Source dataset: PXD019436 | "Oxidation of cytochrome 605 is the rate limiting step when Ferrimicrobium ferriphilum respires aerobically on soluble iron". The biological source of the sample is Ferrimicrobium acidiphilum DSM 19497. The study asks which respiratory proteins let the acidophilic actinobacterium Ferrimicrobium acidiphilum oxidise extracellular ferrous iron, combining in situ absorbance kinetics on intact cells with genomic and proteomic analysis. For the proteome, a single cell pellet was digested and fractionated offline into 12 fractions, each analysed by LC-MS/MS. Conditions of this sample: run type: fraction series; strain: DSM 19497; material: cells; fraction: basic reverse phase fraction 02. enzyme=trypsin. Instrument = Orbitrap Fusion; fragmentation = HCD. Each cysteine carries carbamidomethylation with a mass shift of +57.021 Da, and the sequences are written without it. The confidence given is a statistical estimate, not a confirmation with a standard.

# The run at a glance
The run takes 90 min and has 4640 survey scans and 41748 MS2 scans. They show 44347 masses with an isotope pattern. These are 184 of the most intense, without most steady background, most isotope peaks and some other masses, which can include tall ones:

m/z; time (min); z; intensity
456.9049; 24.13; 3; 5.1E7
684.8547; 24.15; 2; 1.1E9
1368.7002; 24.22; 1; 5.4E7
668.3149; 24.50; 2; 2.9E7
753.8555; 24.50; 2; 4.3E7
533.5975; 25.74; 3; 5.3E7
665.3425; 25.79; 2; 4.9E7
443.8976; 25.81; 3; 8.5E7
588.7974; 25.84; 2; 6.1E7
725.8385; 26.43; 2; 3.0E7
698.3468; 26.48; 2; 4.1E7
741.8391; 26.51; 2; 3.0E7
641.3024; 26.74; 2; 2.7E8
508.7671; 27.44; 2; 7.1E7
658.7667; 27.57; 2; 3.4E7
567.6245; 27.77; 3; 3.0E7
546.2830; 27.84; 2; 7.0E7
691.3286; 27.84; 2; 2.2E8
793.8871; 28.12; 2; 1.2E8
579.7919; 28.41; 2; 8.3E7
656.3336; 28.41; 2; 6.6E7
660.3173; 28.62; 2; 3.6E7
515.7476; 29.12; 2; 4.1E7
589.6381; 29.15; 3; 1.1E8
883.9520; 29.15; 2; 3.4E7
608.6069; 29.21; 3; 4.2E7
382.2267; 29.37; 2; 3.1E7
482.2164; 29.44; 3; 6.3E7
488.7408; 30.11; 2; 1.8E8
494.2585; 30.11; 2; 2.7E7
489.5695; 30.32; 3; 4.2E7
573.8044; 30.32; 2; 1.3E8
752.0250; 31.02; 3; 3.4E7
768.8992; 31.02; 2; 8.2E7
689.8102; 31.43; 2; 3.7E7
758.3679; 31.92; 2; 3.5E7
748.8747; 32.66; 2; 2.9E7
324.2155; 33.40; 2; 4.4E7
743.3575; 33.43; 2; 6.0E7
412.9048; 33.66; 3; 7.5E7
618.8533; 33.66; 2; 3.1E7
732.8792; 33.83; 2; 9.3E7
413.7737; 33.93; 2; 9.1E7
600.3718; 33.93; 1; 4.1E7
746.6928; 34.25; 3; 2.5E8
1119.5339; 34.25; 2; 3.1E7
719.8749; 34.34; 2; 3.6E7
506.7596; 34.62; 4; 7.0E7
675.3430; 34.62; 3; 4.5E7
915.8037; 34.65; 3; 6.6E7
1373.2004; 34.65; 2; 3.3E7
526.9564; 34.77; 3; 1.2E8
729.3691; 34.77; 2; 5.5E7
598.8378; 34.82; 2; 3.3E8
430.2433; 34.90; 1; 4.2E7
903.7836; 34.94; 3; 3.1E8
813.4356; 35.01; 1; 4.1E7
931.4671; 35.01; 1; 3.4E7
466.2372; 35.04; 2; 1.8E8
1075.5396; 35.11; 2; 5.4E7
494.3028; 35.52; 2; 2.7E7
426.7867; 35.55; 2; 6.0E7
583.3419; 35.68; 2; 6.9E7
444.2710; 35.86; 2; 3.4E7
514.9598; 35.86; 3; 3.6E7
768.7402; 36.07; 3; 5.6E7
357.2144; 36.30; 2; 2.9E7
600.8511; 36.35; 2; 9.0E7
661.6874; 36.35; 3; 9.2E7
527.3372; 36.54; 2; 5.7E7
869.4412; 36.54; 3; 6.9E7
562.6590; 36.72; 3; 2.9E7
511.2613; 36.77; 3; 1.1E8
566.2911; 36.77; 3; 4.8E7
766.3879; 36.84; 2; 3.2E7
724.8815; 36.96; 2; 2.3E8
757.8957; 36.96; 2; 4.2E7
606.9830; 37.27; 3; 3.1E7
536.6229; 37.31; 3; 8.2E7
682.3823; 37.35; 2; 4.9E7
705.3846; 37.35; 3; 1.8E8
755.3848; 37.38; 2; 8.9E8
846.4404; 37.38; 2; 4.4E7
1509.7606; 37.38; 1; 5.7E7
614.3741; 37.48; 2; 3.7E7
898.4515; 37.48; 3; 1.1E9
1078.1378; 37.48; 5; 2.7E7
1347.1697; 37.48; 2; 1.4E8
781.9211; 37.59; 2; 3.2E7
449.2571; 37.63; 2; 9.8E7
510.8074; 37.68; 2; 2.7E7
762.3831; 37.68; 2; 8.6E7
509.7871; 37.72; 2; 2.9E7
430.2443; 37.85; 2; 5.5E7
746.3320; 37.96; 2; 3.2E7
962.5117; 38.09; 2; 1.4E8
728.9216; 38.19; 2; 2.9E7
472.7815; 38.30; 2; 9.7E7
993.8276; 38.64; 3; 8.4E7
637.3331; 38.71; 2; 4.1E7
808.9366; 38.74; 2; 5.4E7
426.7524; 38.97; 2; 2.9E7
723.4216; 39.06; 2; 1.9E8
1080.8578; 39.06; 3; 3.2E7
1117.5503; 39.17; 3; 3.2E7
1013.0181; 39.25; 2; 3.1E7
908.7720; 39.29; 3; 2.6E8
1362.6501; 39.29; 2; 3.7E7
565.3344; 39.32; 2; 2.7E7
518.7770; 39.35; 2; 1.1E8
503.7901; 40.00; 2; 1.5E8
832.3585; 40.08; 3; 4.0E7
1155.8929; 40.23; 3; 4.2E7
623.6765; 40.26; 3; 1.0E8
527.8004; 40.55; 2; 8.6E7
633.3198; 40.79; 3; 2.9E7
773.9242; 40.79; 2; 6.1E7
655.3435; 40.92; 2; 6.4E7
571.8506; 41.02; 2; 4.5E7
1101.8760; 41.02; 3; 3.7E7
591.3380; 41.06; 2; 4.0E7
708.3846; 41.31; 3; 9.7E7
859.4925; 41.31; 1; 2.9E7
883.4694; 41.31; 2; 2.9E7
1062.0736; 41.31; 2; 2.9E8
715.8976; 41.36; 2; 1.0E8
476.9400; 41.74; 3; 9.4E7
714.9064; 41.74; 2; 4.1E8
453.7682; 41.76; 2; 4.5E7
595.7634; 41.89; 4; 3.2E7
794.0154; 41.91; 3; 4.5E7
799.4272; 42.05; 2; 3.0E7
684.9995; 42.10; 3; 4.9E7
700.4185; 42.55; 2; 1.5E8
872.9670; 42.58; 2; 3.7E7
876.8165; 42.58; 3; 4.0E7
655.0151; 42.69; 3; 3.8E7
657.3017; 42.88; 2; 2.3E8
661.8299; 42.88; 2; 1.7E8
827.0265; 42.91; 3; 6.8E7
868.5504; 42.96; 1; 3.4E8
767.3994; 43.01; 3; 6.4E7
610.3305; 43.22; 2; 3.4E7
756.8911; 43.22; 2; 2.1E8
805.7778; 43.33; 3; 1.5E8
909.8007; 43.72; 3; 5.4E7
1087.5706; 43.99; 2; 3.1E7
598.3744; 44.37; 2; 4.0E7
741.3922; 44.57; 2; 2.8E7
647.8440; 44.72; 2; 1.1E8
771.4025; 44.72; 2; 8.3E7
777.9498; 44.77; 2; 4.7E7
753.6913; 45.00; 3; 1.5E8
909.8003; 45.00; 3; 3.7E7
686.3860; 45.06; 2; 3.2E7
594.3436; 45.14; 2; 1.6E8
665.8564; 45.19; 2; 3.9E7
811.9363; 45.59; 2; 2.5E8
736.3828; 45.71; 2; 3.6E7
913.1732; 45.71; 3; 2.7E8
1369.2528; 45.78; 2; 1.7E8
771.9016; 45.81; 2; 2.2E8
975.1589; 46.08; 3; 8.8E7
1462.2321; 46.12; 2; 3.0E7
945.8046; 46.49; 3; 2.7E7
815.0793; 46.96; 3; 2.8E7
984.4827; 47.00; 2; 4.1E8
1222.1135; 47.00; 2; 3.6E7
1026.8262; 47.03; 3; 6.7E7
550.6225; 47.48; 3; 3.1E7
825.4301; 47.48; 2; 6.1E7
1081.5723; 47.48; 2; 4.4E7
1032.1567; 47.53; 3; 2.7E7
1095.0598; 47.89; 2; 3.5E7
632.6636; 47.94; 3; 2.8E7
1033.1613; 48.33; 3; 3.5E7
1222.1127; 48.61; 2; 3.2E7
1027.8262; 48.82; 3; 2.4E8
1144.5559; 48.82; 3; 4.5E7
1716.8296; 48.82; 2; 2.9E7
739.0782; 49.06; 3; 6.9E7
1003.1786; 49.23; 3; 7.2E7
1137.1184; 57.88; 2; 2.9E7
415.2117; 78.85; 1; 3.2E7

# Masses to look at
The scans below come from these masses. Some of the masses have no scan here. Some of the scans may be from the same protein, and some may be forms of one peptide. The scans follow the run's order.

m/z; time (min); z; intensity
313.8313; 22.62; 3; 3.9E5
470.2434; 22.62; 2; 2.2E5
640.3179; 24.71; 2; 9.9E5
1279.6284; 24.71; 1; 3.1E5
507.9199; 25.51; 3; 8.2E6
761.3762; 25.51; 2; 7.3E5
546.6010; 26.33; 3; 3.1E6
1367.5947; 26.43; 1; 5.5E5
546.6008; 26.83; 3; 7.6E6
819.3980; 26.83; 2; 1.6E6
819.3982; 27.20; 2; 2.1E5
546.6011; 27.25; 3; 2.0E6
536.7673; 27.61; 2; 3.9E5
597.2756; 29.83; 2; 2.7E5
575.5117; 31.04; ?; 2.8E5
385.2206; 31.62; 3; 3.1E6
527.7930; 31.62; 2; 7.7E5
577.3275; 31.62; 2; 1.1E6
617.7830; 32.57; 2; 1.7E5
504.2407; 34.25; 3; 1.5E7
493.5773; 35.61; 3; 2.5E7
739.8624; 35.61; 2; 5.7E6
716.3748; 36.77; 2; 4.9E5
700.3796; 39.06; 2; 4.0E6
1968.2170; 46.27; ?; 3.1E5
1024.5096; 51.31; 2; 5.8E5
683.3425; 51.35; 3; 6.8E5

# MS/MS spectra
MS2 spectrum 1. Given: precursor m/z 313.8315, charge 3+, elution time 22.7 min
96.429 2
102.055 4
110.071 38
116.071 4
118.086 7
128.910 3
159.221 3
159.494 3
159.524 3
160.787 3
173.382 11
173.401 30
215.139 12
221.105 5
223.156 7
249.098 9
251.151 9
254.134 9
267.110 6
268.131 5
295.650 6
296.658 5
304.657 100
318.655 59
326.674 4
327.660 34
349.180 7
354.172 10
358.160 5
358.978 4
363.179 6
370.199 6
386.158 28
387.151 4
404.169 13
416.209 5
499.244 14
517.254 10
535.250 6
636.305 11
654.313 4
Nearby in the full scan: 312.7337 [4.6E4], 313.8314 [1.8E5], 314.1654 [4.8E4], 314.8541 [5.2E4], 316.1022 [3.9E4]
Assignment: EHHLHAPV
Posterior probability: 99%
Other possibilities: none close
Ion assignments: [(102.06, "a(1)+"), (110.07, "Imm-H"), (118.09, "y(1)+"), (215.14, "y(2)+"), (223.16, "int. HL-CO"), (249.10, "b(2)-H2O+"), (251.15, "int. HL"), (267.11, "b(2)+"), (318.66, "b(5)-H2O++"), (327.66, "b(5)++"), (354.17, "b(6)-H2O++"), (363.18, "b(6)++"), (386.16, "b(3)-H2O+"), (404.17, "b(3)+"), (499.24, "b(4)-H2O+"), (517.25, "b(4)+"), (636.31, "b(5)-H2O+"), (654.31, "b(5)+")]

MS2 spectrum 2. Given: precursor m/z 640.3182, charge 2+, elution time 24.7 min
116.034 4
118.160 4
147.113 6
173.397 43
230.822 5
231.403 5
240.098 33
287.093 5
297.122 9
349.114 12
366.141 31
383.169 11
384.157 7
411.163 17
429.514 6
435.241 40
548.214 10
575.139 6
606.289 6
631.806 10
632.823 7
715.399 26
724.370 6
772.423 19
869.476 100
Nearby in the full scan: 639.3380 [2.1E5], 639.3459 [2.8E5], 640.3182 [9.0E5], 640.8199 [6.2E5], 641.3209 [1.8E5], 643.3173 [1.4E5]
Assignment: [-17.0265]-QQGNPGPEGSVVK
Posterior probability: 99%
Other possibilities: none close
Ion assignments: [(147.11, "y(1)+"), (240.10, "b(2)+"), (297.12, "b(3)+"), (383.17, "a(4)+"), (411.16, "b(4)+"), (435.24, "y(9)++"), (548.21, "b(6)-NH3+"), (631.81, "precursor-NH3++"), (715.40, "y(7)+"), (772.42, "y(8)+"), (869.48, "y(9)+")]

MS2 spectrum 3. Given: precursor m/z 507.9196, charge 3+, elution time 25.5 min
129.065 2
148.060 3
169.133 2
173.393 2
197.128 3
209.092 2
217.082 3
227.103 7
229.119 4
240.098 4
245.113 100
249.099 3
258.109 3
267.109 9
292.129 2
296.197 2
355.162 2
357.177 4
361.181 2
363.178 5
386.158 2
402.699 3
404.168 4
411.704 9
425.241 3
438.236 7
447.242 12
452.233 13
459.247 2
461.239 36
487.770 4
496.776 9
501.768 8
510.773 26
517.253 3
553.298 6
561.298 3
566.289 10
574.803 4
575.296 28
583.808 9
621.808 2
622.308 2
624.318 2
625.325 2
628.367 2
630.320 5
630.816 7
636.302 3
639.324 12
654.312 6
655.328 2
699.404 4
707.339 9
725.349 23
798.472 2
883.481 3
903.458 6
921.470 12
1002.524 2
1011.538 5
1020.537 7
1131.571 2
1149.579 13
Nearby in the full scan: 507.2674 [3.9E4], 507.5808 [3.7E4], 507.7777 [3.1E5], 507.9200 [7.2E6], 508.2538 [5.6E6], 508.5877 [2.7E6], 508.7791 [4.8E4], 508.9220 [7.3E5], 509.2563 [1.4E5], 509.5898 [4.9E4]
Against scan 1, the neutral mass is about 582.26 Da heavier. The peaks in common include scan 1's b(2)+, b(3)+, b(4)+, b(5)+ and b(6)++.
Assignment: EHHLHAPVVEQPE
Posterior probability: 99%
Other possibilities: none close
Ion assignments: [(148.06, "y(1)+"), (169.13, "int. PV-CO"), (197.13, "int. PV"), (227.10, "y(2)-H2O+"), (229.12, "int. VE"), (240.10, "int. EQ-H2O"), (245.11, "y(2)+"), (249.10, "b(2)-H2O+"), (258.11, "int. EQ"), (267.11, "b(2)+"), (296.20, "int. PVV"), (355.16, "y(3)-H2O+"), (357.18, "int. VEQ"), (363.18, "b(6)++"), (386.16, "b(3)-H2O+"), (402.70, "b(7)-H2O++"), (404.17, "b(3)+"), (411.70, "b(7)++"), (425.24, "int. PVVE"), (452.23, "b(8)-H2O++"), (459.25, "int. HLHA"), (461.24, "b(8)++"), (501.77, "b(9)-H2O++"), (510.77, "b(9)++"), (517.25, "b(4)+"), (553.30, "int. PVVEQ"), (566.29, "b(10)-H2O++"), (575.30, "b(10)++"), (630.32, "b(11)-H2O++"), (630.82, "b(11)-NH3++"), (636.30, "b(5)-H2O+"), (639.32, "b(11)++"), (654.31, "b(5)+"), (707.34, "b(6)-H2O+"), (725.35, "b(6)+"), (903.46, "b(8)-H2O+"), (921.47, "b(8)+"), (1002.52, "b(9)-H2O+"), (1020.54, "b(9)+"), (1131.57, "b(10)-H2O+"), (1149.58, "b(10)+")]

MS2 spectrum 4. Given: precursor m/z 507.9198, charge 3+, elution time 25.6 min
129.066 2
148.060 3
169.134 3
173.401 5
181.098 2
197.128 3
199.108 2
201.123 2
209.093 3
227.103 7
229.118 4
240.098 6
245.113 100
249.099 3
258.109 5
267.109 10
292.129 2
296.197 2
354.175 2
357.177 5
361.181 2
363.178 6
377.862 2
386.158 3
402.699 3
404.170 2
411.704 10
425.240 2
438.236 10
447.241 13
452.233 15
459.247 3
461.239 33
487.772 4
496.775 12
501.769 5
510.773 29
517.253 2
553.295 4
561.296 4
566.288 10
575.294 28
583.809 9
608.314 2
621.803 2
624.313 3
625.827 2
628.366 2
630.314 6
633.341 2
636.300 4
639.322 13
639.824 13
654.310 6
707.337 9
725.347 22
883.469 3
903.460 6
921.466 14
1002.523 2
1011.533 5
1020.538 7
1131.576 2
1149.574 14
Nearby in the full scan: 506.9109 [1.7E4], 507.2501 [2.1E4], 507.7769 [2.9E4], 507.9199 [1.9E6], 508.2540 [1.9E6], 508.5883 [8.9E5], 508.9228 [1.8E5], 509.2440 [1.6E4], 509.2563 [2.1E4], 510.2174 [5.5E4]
Same precursor as scan 3 and at about the same time. Shared peaks include scan 3's b(8)++, b(9)+, b(9)++, b(10)+, b(10)++, b(11)++, y(1)+ and y(2)+.
Assignment: EHHLHAPVVEQPE
Posterior probability: 99%
Other possibilities: none close
Ion assignments: [(148.06, "y(1)+"), (169.13, "int. PV-CO"), (197.13, "int. PV"), (201.12, "int. VE-CO"), (227.10, "y(2)-H2O+"), (229.12, "int. VE"), (240.10, "int. EQ-H2O"), (245.11, "y(2)+"), (249.10, "b(2)-H2O+"), (258.11, "int. EQ"), (267.11, "b(2)+"), (296.20, "int. PVV"), (354.18, "b(6)-H2O++"), (357.18, "int. VEQ"), (363.18, "b(6)++"), (386.16, "b(3)-H2O+"), (402.70, "b(7)-H2O++"), (404.17, "b(3)+"), (411.70, "b(7)++"), (425.24, "int. PVVE"), (452.23, "b(8)-H2O++"), (459.25, "int. HLHA"), (461.24, "b(8)++"), (501.77, "b(9)-H2O++"), (510.77, "b(9)++"), (517.25, "b(4)+"), (553.30, "int. PVVEQ"), (566.29, "b(10)-H2O++"), (575.29, "b(10)++"), (630.31, "b(11)-H2O++"), (636.30, "b(5)-H2O+"), (639.32, "b(11)++"), (639.82, "b(11)++ iso1"), (654.31, "b(5)+"), (707.34, "b(6)-H2O+"), (725.35, "b(6)+"), (903.46, "b(8)-H2O+"), (921.47, "b(8)+"), (1002.52, "b(9)-H2O+"), (1020.54, "b(9)+"), (1131.58, "b(10)-H2O+"), (1149.57, "b(10)+")]

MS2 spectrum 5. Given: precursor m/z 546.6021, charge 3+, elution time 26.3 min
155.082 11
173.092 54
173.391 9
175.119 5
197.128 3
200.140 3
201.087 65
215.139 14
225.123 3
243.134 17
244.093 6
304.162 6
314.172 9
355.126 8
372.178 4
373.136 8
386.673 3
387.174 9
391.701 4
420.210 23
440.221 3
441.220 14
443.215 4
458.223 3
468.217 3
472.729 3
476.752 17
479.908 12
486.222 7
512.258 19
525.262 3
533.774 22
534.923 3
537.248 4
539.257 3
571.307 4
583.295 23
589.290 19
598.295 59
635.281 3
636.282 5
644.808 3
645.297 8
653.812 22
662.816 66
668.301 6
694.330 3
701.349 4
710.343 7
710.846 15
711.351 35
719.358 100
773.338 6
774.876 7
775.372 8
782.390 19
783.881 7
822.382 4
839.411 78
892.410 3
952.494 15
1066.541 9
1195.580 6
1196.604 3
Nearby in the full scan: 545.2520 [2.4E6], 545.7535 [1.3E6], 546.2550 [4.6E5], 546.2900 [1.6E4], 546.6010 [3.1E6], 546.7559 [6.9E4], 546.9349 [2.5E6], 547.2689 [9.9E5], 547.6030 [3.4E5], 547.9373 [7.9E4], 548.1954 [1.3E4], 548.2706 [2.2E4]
Assignment: AQ[+0.9840]LEENLGAQAAHER
Posterior probability: 99%
Other possibilities: none close
Ion assignments: [(173.09, "a(2)+"), (175.12, "y(1)+"), (201.09, "b(2)+"), (215.14, "int. Q[+0.9840]L-CO"), (243.13, "int. Q[+0.9840]L"), (244.09, "int. EN"), (304.16, "y(2)+"), (314.17, "b(3)+"), (355.13, "int. EEN-H2O"), (372.18, "int. Q[+0.9840]LE"), (373.14, "int. EEN"), (391.70, "y(7)++"), (420.21, "y(8)++"), (441.22, "y(3)+"), (443.22, "b(4)+"), (476.75, "y(9)++"), (479.91, "y(13)+++"), (486.22, "int. LEEN"), (512.26, "y(4)+"), (525.26, "y(10)-NH3++"), (533.77, "y(10)++"), (583.30, "y(5)+"), (589.29, "y(11)-H2O++"), (598.30, "y(11)++"), (653.81, "y(12)-H2O++"), (662.82, "y(12)++"), (694.33, "y(6)-NH3+"), (710.85, "y(13)-NH3++"), (711.35, "y(6)+"), (719.36, "y(13)++"), (774.88, "y(14)-H2O++"), (775.37, "y(14)-NH3++"), (782.39, "y(7)+"), (783.88, "y(14)++"), (822.38, "y(8)-NH3+"), (839.41, "y(8)+"), (952.49, "y(9)+"), (1066.54, "y(10)+"), (1195.58, "y(11)+")]

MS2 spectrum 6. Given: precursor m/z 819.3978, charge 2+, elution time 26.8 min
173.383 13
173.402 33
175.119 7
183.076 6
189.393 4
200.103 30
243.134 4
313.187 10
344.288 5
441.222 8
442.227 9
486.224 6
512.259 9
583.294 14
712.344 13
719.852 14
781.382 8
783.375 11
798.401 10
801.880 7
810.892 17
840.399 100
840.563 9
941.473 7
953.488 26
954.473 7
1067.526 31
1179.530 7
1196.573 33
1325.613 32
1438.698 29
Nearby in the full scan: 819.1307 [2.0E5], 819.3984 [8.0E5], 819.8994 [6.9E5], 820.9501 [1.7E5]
Same neutral mass as scan 5, at another charge and at about the same time. A modification may sit on another residue here, which would move the fragments between the two sites. The peaks in common include that scan's y(1)+, y(3)+, y(4)+ and y(5)+.
Assignment: AQLEENLGAQ[+0.9840]AAHER
Posterior probability: 99%
Other possibilities: none close
Ion assignments: [(175.12, "y(1)+"), (183.08, "b(2)-NH3+"), (200.10, "b(2)+"), (243.13, "int. LE"), (313.19, "b(3)+"), (441.22, "y(3)+"), (442.23, "b(4)+"), (486.22, "int. LEEN"), (512.26, "y(4)+"), (583.29, "y(5)+"), (712.34, "y(6)+"), (719.85, "y(13)++"), (781.38, "b(7)-NH3+"), (783.38, "y(7)+"), (798.40, "b(7)+"), (810.89, "precursor-NH3++"), (840.40, "y(8)+"), (953.49, "y(9)+"), (1067.53, "y(10)+"), (1179.53, "y(11)-NH3+"), (1196.57, "y(11)+"), (1325.61, "y(12)+"), (1438.70, "y(13)+")]

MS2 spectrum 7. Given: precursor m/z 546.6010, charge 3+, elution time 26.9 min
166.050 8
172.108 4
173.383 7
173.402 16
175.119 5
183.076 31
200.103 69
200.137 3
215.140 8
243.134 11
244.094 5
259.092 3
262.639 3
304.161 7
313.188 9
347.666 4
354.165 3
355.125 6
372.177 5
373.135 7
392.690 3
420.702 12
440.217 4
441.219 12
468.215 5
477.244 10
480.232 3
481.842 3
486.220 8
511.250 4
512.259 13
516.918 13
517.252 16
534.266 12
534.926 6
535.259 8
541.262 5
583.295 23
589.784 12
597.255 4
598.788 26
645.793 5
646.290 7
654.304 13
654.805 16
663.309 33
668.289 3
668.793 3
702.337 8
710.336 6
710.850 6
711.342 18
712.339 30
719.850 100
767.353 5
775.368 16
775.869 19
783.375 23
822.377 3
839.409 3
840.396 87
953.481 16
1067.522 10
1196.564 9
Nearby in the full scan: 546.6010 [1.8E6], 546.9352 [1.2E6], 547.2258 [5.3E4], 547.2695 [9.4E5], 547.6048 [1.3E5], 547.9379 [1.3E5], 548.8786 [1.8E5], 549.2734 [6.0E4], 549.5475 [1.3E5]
The same neutral mass as scan 6, at another charge and at about the same time. Shared peaks include scan 6's y(5)+, y(6)+, y(7)+, y(8)+, y(9)+, y(10)+, y(11)+ and y(13)++.
Assignment: AQLEENLGAQ[+0.9840]AAHER
Posterior probability: 99%
Other possibilities: none close
Ion assignments: [(172.11, "a(2)+"), (175.12, "y(1)+"), (183.08, "b(2)-NH3+"), (200.10, "b(2)+"), (215.14, "int. LE-CO"), (243.13, "int. LE"), (244.09, "int. EN"), (259.09, "int. EE"), (304.16, "y(2)+"), (313.19, "b(3)+"), (347.67, "y(6)-H2O++"), (354.17, "int. LEE-H2O"), (355.13, "int. EEN-H2O"), (372.18, "int. LEE"), (373.14, "int. EEN"), (420.70, "y(8)++"), (441.22, "y(3)+"), (477.24, "y(9)++"), (486.22, "int. LEEN"), (512.26, "y(4)+"), (534.27, "y(10)++"), (583.30, "y(5)+"), (589.78, "y(11)-H2O++"), (598.79, "y(11)++"), (654.30, "y(12)-H2O++"), (654.81, "y(12)-H2O++ iso1"), (663.31, "y(12)++"), (668.29, "b(6)-NH3+"), (710.85, "y(13)-H2O++"), (711.34, "y(13)-NH3++"), (712.34, "y(6)+"), (719.85, "y(13)++"), (775.37, "y(14)-NH3++"), (775.87, "y(14)-NH3++ iso1"), (783.38, "y(7)+"), (840.40, "y(8)+"), (953.48, "y(9)+"), (1067.52, "y(10)+"), (1196.56, "y(11)+")]

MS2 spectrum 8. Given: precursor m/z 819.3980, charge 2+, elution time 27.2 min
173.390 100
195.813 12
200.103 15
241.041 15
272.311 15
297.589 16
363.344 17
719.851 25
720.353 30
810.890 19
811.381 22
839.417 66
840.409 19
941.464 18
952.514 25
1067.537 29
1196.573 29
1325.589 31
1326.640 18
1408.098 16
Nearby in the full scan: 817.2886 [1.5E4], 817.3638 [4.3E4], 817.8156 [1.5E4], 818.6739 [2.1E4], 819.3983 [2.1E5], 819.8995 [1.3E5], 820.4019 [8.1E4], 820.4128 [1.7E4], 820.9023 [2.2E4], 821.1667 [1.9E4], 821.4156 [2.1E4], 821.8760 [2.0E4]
The same neutral mass as scan 7, at another charge and at about the same time. A modification may sit on another residue here, which would move the fragments between the two sites. Shared peaks include that scan's b(2)+, y(10)+, y(11)+ and y(13)++.
Assignment: AQLEEN[+0.9840]LGAQAAHER
Posterior probability: 90%
Other possibilities: none close
Ion assignments: [(200.10, "b(2)+"), (719.85, "y(13)++"), (720.35, "y(13)++ iso1"), (810.89, "precursor-NH3++"), (839.42, "y(8)+"), (952.51, "y(9)+"), (1067.54, "y(10)+"), (1196.57, "y(11)+"), (1325.59, "y(12)+")]

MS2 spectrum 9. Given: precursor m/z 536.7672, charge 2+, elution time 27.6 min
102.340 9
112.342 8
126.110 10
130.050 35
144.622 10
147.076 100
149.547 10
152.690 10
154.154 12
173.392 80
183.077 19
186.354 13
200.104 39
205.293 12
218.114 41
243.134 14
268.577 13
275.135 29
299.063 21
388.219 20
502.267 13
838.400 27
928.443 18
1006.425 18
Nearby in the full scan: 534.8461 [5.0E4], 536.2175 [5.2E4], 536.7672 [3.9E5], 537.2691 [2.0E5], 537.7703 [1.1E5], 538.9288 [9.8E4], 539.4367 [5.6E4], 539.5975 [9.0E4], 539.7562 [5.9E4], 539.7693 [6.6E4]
Compared with scan 6, the neutral mass is about 565.26 Da lighter. The peaks in common include scan 6's b(2)+. Shifted by that mass: that scan's y(7)+ to 218.11 (y(2)+ here), y(8)+ to 275.14 (y(3)+ here), y(9)+ to 388.22 (y(4)+ here), y(10)+ to 502.27 (y(5)+ here).
Assignment: AQLEENLGAQ
Posterior probability: 99%
Other possibilities: none close
Ion assignments: [(130.05, "y(1)-NH3+"), (147.08, "y(1)+"), (183.08, "b(2)-NH3+"), (200.10, "b(2)+"), (218.11, "y(2)+"), (243.13, "int. LE"), (275.14, "y(3)+"), (388.22, "y(4)+"), (502.27, "y(5)+"), (838.40, "b(8)-NH3+")]

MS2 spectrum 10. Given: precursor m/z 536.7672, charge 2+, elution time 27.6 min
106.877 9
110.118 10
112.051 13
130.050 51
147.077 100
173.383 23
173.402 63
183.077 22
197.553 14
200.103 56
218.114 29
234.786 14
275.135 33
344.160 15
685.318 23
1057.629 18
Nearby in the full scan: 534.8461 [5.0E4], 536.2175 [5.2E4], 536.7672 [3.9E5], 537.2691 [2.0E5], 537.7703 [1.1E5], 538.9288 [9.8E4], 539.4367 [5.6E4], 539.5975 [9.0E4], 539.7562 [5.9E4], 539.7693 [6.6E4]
The same precursor as scan 9 and at about the same time. The peaks in common include that scan's b(2)+, y(1)+, y(2)+ and y(3)+.
Assignment: AQLEENLGAQ
Posterior probability: 99%
Other possibilities: none close
Ion assignments: [(130.05, "y(1)-NH3+"), (147.08, "y(1)+"), (183.08, "b(2)-NH3+"), (200.10, "b(2)+"), (218.11, "y(2)+"), (275.14, "y(3)+"), (685.32, "b(6)+")]

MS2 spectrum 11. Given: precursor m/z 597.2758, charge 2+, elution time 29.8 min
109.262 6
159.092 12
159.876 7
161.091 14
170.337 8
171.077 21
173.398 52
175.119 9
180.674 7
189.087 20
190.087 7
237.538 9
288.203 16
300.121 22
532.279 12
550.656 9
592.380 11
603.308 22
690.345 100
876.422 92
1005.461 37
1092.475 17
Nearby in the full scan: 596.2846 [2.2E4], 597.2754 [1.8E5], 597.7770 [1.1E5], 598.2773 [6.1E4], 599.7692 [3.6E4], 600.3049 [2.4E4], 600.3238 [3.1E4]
Assignment: TSEWSADEIR
Posterior probability: 99%
Other possibilities: none close
Ion assignments: [(159.09, "Imm-W"), (161.09, "a(2)+"), (171.08, "b(2)-H2O+"), (175.12, "y(1)+"), (189.09, "b(2)+"), (288.20, "y(2)+"), (300.12, "b(3)-H2O+"), (532.28, "y(4)+"), (603.31, "y(5)+"), (690.35, "y(6)+"), (876.42, "y(7)+"), (1005.46, "y(8)+"), (1092.48, "y(9)+")]

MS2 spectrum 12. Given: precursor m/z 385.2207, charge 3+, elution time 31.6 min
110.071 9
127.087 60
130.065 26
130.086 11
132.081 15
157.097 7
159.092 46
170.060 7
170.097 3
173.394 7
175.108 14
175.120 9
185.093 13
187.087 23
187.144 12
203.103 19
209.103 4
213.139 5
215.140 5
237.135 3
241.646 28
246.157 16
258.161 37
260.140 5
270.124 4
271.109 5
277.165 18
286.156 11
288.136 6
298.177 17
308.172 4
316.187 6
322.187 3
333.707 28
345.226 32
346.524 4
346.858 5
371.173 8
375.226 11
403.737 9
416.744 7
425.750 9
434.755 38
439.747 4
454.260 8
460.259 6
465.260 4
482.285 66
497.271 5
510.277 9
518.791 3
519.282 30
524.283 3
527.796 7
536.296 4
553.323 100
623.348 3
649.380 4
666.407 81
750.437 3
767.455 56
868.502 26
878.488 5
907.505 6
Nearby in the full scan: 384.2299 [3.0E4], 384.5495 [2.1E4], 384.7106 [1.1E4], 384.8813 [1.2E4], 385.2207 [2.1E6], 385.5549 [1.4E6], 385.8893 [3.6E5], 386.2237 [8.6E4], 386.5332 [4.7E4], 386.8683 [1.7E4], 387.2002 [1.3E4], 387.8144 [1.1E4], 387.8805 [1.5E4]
Assignment: VWTTLAHVAR
Posterior probability: 99%
Other possibilities: none close
Ion assignments: [(110.07, "Imm-H"), (159.09, "Imm-W"), (175.11, "int. TT-CO"), (175.12, "y(1)+"), (185.09, "int. TT-H2O"), (187.14, "int. TL-CO"), (203.10, "int. TT"), (209.10, "int. AH"), (215.14, "int. TL"), (237.14, "int. HV"), (241.65, "y(4)++"), (246.16, "y(2)+"), (258.16, "a(2)+"), (260.14, "int. WT-CO"), (270.12, "int. WT-H2O"), (277.17, "y(5)++"), (286.16, "b(2)+"), (288.14, "int. WT"), (298.18, "int. TTL-H2O"), (308.17, "int. AHV"), (316.19, "int. TTL"), (322.19, "int. LAH"), (333.71, "y(6)++"), (345.23, "y(3)+"), (375.23, "y(7)-H2O++"), (425.75, "y(8)-H2O++"), (434.76, "y(8)++"), (465.26, "y(4)-NH3+"), (482.29, "y(4)+"), (518.79, "y(9)-H2O++"), (519.28, "y(9)-NH3++"), (527.80, "y(9)++"), (536.30, "y(5)-NH3+"), (553.32, "y(5)+"), (649.38, "y(6)-NH3+"), (666.41, "y(6)+"), (767.46, "y(7)+"), (868.50, "y(8)+")]

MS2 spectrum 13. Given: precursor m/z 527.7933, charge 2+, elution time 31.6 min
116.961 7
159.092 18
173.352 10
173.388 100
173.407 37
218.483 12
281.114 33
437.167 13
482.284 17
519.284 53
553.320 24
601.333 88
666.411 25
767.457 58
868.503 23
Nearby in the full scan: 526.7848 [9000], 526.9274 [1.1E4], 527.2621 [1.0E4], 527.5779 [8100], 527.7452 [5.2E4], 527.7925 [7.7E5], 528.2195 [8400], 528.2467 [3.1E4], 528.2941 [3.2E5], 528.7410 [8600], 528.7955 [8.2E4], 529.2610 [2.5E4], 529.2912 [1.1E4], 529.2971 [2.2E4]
Relative to scan 12, this peptide measures about 99.07 Da lighter. The two peak together, so the shorter may have broken off the longer in the ion source. Shared peaks include scan 12's y(4)+, y(5)+, y(6)+, y(7)+ and y(8)+.
Assignment: WTTLAHVAR
Posterior probability: 99%
Other possibilities: none close
Ion assignments: [(159.09, "Imm-W"), (482.28, "y(4)+"), (519.28, "precursor-NH3++"), (553.32, "y(5)+"), (666.41, "y(6)+"), (767.46, "y(7)+"), (868.50, "y(8)+")]

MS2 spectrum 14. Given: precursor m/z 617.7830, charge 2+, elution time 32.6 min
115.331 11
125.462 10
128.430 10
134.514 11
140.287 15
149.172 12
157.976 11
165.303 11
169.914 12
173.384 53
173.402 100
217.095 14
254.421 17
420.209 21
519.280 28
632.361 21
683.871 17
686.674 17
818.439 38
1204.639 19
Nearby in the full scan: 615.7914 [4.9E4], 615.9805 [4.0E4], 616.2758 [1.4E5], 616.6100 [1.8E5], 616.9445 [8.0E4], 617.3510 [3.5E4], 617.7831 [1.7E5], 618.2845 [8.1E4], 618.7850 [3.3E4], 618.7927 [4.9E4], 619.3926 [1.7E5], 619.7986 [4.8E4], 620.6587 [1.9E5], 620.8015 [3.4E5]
Assignment: DGDEWIVSGQ[+0.9840]K
Posterior probability: 85%
Other possibilities: something unlisted - 15%
Ion assignments: [(420.21, "y(4)+"), (519.28, "y(5)+"), (632.36, "y(6)+"), (818.44, "y(7)+")]

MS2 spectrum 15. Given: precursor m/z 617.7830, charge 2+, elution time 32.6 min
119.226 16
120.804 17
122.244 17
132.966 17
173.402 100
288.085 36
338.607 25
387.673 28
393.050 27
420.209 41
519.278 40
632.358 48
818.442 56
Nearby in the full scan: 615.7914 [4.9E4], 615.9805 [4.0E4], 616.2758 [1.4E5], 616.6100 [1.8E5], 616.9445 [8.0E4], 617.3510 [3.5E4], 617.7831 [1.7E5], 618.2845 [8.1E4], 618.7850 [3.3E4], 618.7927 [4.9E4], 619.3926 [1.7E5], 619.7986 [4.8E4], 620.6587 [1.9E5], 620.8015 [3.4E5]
The same precursor as scan 14 and at about the same time. Recurring here: scan 14's y(4)+, y(5)+, y(6)+ and y(7)+.
Assignment: DGDEWIVSGQ[+0.9840]K
Posterior probability: 95%
Other possibilities: none close
Ion assignments: [(288.09, "b(3)+"), (420.21, "y(4)+"), (519.28, "y(5)+"), (632.36, "y(6)+"), (818.44, "y(7)+")]

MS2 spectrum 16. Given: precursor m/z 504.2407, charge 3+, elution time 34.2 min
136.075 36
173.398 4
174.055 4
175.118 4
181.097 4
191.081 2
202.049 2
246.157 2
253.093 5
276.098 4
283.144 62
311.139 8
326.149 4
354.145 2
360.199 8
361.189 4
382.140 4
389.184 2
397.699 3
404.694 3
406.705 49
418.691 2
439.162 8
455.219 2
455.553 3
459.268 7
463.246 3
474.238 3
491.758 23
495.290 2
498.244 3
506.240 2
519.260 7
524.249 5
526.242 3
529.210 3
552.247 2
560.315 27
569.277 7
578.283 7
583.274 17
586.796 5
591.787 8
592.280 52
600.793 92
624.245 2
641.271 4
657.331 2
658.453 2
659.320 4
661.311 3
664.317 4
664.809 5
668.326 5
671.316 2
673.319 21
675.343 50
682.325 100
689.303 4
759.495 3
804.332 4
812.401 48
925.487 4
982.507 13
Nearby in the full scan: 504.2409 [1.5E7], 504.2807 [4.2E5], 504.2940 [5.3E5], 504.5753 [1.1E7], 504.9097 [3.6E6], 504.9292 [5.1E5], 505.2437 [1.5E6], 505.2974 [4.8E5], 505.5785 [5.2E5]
Assignment: FYW[+31.9898]GIHDTVNAR
Posterior probability: 90%
Other possibilities: none close
Ion assignments: [(136.08, "Imm-Y"), (175.12, "y(1)+"), (246.16, "y(2)+"), (253.09, "int. HD"), (276.10, "int. W[+31.9898]G"), (283.14, "a(2)+"), (311.14, "b(2)+"), (354.15, "int. YW[+31.9898]-CO"), (360.20, "y(3)+"), (382.14, "int. YW[+31.9898]"), (389.18, "int. W[+31.9898]GI"), (397.70, "y(7)-H2O++"), (406.71, "y(7)++"), (418.69, "b(6)++"), (439.16, "int. YW[+31.9898]G"), (455.22, "y(11)+++"), (455.55, "y(11)+++ iso1"), (459.27, "y(4)+"), (463.25, "y(8)++"), (491.76, "y(9)++"), (526.24, "int. W[+31.9898]GIH"), (529.21, "b(3)+"), (552.25, "int. YW[+31.9898]GI"), (560.32, "y(5)+"), (591.79, "y(10)-H2O++"), (592.28, "y(10)-NH3++"), (600.79, "y(10)++"), (657.33, "y(6)-H2O+"), (673.32, "y(11)-H2O++"), (675.34, "y(6)+"), (682.33, "y(11)++"), (812.40, "y(7)+"), (925.49, "y(8)+"), (982.51, "y(9)+")]

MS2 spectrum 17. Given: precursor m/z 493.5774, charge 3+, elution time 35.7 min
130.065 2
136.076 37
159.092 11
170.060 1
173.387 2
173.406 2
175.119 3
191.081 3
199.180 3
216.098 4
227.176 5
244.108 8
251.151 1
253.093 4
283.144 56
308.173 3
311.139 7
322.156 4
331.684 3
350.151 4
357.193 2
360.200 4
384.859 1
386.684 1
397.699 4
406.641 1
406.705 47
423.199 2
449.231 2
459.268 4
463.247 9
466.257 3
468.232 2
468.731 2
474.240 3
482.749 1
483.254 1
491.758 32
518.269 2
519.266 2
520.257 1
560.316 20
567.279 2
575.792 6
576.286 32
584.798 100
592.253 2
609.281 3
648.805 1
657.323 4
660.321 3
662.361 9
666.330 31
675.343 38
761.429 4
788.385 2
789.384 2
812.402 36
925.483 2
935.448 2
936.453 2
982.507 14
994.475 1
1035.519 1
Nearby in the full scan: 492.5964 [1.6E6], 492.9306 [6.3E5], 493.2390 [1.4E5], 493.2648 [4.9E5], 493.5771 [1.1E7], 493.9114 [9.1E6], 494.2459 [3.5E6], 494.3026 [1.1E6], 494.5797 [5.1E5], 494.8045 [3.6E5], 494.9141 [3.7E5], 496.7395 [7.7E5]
Against scan 16, this peptide measures about 31.99 Da lighter. The peaks in common include that scan's y(5)+, y(6)+, y(7)+, y(7)++, y(8)+, y(8)++, y(9)+ and y(9)++. Moved by the same mass, divided by the ion's charge: scan 16's y(10)++ to 584.80, y(11)++ to 666.33.
Assignment: FYWGIHDTVNAR
Posterior probability: 99%
Other possibilities: none close
Ion assignments: [(136.08, "Imm-Y"), (159.09, "Imm-W"), (175.12, "y(1)+"), (244.11, "int. WG"), (251.15, "int. IH"), (253.09, "int. HD"), (283.14, "a(2)+"), (308.17, "int. GIH"), (311.14, "b(2)+"), (322.16, "int. YW-CO"), (350.15, "int. YW"), (357.19, "int. WGI"), (360.20, "y(3)+"), (397.70, "y(7)-H2O++"), (406.71, "y(7)++"), (423.20, "int. GIHD"), (459.27, "y(4)+"), (463.25, "y(8)++"), (482.75, "y(9)-H2O++"), (483.25, "y(9)-H2O++ iso1"), (491.76, "y(9)++"), (520.26, "int. YWGI"), (560.32, "y(5)+"), (575.79, "y(10)-H2O++"), (576.29, "y(10)-NH3++"), (584.80, "y(10)++"), (666.33, "y(11)++"), (675.34, "y(6)+"), (812.40, "y(7)+"), (925.48, "y(8)+"), (982.51, "y(9)+")]

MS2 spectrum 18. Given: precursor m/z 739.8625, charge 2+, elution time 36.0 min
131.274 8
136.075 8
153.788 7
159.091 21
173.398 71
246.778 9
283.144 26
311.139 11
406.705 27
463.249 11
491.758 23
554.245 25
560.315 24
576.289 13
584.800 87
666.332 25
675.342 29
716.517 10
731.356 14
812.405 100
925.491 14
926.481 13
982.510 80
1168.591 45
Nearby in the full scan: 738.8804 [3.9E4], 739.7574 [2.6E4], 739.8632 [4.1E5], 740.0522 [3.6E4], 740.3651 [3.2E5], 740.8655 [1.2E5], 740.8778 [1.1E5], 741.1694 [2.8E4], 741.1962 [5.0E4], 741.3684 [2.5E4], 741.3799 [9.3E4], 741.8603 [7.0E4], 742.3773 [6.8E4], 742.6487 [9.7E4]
The same neutral mass as scan 17, in a different charge state and at about the same time. Shared peaks include that scan's y(7)+, y(7)++, y(8)+, y(8)++, y(9)+, y(9)++, y(10)++ and y(11)++.
Assignment: FYWGIHDTVNAR
Posterior probability: 99%
Other possibilities: none close
Ion assignments: [(136.08, "Imm-Y"), (159.09, "Imm-W"), (283.14, "a(2)+"), (311.14, "b(2)+"), (406.71, "y(7)++"), (463.25, "y(8)++"), (491.76, "y(9)++"), (554.25, "b(4)+"), (560.32, "y(5)+"), (576.29, "y(10)-NH3++"), (584.80, "y(10)++"), (666.33, "y(11)++"), (675.34, "y(6)+"), (731.36, "precursor-NH3++"), (812.41, "y(7)+"), (925.49, "y(8)+"), (982.51, "y(9)+"), (1168.59, "y(10)+")]

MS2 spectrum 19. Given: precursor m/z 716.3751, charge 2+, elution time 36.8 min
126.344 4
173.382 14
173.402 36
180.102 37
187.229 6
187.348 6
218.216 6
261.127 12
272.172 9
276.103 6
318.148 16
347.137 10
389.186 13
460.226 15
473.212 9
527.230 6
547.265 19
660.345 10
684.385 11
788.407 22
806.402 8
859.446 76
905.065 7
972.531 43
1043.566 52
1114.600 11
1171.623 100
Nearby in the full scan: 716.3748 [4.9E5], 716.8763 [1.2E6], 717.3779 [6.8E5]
Assignment: IM[+15.9949]GAAIAQLGW[+31.9898]PR
Posterior probability: 90%
Other possibilities: none close
Ion assignments: [(261.13, "b(2)+"), (272.17, "y(2)+"), (276.10, "int. M[+15.9949]GA"), (318.15, "b(3)+"), (347.14, "int. M[+15.9949]GAA"), (389.19, "b(4)+"), (460.23, "b(5)+"), (473.21, "y(3)-NH3+"), (547.27, "y(4)+"), (660.35, "y(5)+"), (788.41, "y(6)+"), (859.45, "y(7)+"), (972.53, "y(8)+"), (1043.57, "y(9)+"), (1114.60, "y(10)+"), (1171.62, "y(11)+")]

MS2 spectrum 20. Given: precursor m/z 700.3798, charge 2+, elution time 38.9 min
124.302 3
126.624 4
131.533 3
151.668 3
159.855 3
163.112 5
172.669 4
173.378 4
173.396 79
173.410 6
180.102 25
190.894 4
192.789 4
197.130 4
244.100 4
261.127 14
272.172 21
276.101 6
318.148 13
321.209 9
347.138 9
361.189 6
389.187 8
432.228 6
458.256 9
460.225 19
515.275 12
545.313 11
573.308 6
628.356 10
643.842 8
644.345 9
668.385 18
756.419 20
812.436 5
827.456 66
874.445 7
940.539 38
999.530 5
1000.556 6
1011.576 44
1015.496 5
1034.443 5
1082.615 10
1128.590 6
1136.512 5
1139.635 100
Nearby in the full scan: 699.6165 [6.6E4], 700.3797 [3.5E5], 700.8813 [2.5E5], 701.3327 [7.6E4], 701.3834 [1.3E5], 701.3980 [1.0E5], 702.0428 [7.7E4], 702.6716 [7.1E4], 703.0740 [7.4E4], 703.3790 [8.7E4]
Relative to scan 19, this peptide measures about 31.99 Da lighter. The peaks in common include that scan's b(2)+, b(3)+, b(4)+, b(5)+ and y(2)+. Moved by the same mass: scan 19's y(4)+ to 515.28, y(5)+ to 628.36, y(6)+ to 756.42, y(7)+ to 827.46, y(8)+ to 940.54.
Assignment: IM[+15.9949]GAAIAQLGWPR
Posterior probability: 99%
Other possibilities: none close
Ion assignments: [(197.13, "b(2)-CH4SO+"), (261.13, "b(2)+"), (272.17, "y(2)+"), (276.10, "int. M[+15.9949]GA"), (318.15, "b(3)+"), (347.14, "int. M[+15.9949]GAA"), (361.19, "a(4)+"), (389.19, "b(4)+"), (432.23, "a(5)+"), (458.26, "y(3)+"), (460.23, "b(5)+"), (515.28, "y(4)+"), (545.31, "a(6)+"), (573.31, "b(6)+"), (628.36, "y(5)+"), (643.84, "y(12)++"), (644.35, "b(7)+"), (668.39, "precursor-CH4SO++"), (756.42, "y(6)+"), (827.46, "y(7)+"), (940.54, "y(8)+"), (1011.58, "y(9)+"), (1082.62, "y(10)+"), (1128.59, "b(11)+"), (1139.64, "y(11)+")]

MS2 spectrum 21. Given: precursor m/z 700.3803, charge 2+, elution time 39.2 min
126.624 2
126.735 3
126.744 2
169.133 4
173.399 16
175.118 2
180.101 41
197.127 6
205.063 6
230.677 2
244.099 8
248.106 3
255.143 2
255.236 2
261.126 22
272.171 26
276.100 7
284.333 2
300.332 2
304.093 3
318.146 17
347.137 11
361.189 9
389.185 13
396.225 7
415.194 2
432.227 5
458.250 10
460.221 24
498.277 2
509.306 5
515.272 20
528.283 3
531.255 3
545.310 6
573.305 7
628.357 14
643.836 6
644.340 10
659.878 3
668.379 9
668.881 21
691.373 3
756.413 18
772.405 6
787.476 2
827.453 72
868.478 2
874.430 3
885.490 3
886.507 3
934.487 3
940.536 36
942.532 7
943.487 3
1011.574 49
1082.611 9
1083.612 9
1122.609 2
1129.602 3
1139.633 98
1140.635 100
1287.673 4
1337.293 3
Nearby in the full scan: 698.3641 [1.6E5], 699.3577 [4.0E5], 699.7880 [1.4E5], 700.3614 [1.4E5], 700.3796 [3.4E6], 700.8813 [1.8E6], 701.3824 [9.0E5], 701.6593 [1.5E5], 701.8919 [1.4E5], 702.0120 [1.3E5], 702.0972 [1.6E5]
The same precursor as scan 20 and at about the same time. The peaks in common include that scan's y(5)+, y(6)+, y(7)+, y(8)+, y(9)+, y(10)+, y(11)+ and y(12)++.
Assignment: IM[+15.9949]GAAIAQLGWPR
Posterior probability: 99%
Other possibilities: none close
Ion assignments: [(175.12, "y(1)+"), (197.13, "b(2)-CH4SO+"), (205.06, "int. M[+15.9949]G"), (255.14, "y(2)-NH3+"), (261.13, "b(2)+"), (272.17, "y(2)+"), (276.10, "int. M[+15.9949]GA"), (318.15, "b(3)+"), (347.14, "int. M[+15.9949]GAA"), (361.19, "a(4)+"), (389.19, "b(4)+"), (396.23, "b(5)-CH4SO+"), (432.23, "a(5)+"), (458.25, "y(3)+"), (460.22, "b(5)+"), (509.31, "b(6)-CH4SO+"), (515.27, "y(4)+"), (545.31, "a(6)+"), (573.31, "b(6)+"), (628.36, "y(5)+"), (643.84, "y(12)++"), (644.34, "b(7)+"), (668.38, "precursor-CH4SO++"), (691.37, "precursor-H2O++"), (756.41, "y(6)+"), (772.41, "b(8)+"), (827.45, "y(7)+"), (885.49, "b(9)+"), (940.54, "y(8)+"), (1011.57, "y(9)+"), (1082.61, "y(10)+"), (1083.61, "y(10)+ iso1"), (1122.61, "y(11)-NH3+"), (1139.63, "y(11)+"), (1140.64, "y(11)+ iso1")]

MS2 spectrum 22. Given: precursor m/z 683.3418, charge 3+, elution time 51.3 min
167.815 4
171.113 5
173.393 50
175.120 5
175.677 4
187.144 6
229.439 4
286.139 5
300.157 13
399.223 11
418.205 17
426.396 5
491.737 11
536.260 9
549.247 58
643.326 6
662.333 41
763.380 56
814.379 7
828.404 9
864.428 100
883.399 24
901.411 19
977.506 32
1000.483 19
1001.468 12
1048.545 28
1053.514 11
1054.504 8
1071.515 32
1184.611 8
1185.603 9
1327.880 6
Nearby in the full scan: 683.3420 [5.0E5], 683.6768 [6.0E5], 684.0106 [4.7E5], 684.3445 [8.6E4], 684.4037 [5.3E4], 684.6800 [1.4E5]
Assignment: LGEVGN[+0.9840]GWSVAITTLMNER
Posterior probability: 95%
Other possibilities: none close
Ion assignments: [(171.11, "b(2)+"), (175.12, "y(1)+"), (286.14, "int. GEV"), (300.16, "b(3)+"), (399.22, "b(4)+"), (418.21, "y(3)+"), (549.25, "y(4)+"), (662.33, "y(5)+"), (763.38, "y(6)+"), (814.38, "b(8)+"), (864.43, "y(7)+"), (883.40, "b(9)-H2O+"), (901.41, "b(9)+"), (977.51, "y(8)+"), (1000.48, "b(10)+"), (1048.55, "y(9)+"), (1053.51, "b(11)-H2O+"), (1054.50, "b(11)-NH3+"), (1071.52, "b(11)+"), (1184.61, "b(12)+")]

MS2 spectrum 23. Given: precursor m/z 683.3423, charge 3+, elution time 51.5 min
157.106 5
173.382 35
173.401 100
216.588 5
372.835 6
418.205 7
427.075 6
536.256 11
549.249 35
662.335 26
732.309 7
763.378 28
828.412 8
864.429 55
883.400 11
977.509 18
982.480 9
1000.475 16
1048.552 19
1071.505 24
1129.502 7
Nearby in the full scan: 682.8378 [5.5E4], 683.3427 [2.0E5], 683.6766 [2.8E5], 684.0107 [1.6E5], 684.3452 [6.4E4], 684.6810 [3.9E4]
The same precursor as scan 22 and at about the same time. Shared peaks include scan 22's b(11)+, y(3)+, y(4)+, y(5)+, y(6)+, y(7)+, y(8)+ and y(9)+.
Assignment: LGEVGN[+0.9840]GWSVAITTLMNER
Posterior probability: 90%
Other possibilities: none close
Ion assignments: [(418.21, "y(3)+"), (549.25, "y(4)+"), (662.34, "y(5)+"), (763.38, "y(6)+"), (864.43, "y(7)+"), (883.40, "b(9)-H2O+"), (977.51, "y(8)+"), (982.48, "b(10)-H2O+"), (1000.48, "b(10)+"), (1048.55, "y(9)+"), (1071.51, "b(11)+")]

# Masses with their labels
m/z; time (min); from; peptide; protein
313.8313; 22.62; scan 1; EHHLHAPV; gpr1
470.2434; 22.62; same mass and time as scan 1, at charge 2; EHHLHAPV; gpr1
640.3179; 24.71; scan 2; [-17.0265]-QQGNPGPEGSVVK; acdA2
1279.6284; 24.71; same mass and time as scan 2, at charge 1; [-17.0265]-QQGNPGPEGSVVK; acdA2
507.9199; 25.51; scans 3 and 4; EHHLHAPVVEQPE; gpr1
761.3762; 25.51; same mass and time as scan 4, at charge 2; EHHLHAPVVEQPE; gpr1
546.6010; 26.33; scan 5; AQ[+0.9840]LEENLGAQAAHER; gpr1
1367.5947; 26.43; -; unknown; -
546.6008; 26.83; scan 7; AQLEENLGAQ[+0.9840]AAHER; gpr1
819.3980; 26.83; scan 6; AQLEENLGAQ[+0.9840]AAHER; gpr1
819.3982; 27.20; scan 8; AQLEEN[+0.9840]LGAQAAHER; gpr1
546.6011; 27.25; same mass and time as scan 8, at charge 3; AQLEEN[+0.9840]LGAQAAHER; gpr1
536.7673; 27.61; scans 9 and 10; AQLEENLGAQ; gpr1
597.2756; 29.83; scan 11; TSEWSADEIR; gpr1
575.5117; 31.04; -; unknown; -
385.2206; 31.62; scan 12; VWTTLAHVAR; acdA2
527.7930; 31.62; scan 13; WTTLAHVAR; acdA2
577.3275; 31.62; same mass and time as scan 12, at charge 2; VWTTLAHVAR; acdA2
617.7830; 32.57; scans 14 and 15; DGDEWIVSGQ[+0.9840]K; acdA2
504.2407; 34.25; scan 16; FYW[+31.9898]GIHDTVNAR; gpr1
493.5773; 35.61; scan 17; FYWGIHDTVNAR; gpr1
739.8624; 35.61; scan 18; FYWGIHDTVNAR; gpr1
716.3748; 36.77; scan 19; IM[+15.9949]GAAIAQLGW[+31.9898]PR; gpr1
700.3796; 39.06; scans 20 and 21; IM[+15.9949]GAAIAQLGWPR; gpr1
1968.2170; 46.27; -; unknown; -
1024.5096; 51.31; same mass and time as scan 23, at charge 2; LGEVGN[+0.9840]GWSVAITTLMNER; acdA2
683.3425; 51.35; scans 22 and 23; LGEVGN[+0.9840]GWSVAITTLMNER; acdA2

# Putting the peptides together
- Scans 1, 3, 4, 5, 6, 7, 8, 9, 10, 11, 16, 17, 18, 19, 20 and 21: 7 peptides of L-glyceraldehyde 3-phosphate reductase (gpr1, A0A0D8FWV0). These scans cover residues 62-74, 83-94, 153-162, 170-182 and 291-305 of its 321 residues.
- Scans 2, 12, 13, 14, 15, 22 and 23: 5 peptides of Acyl-CoA dehydrogenase (acdA2, A0A0D8FYM8). These scans cover residues 133-153, 213-231 and 288-300 of its 396 residues.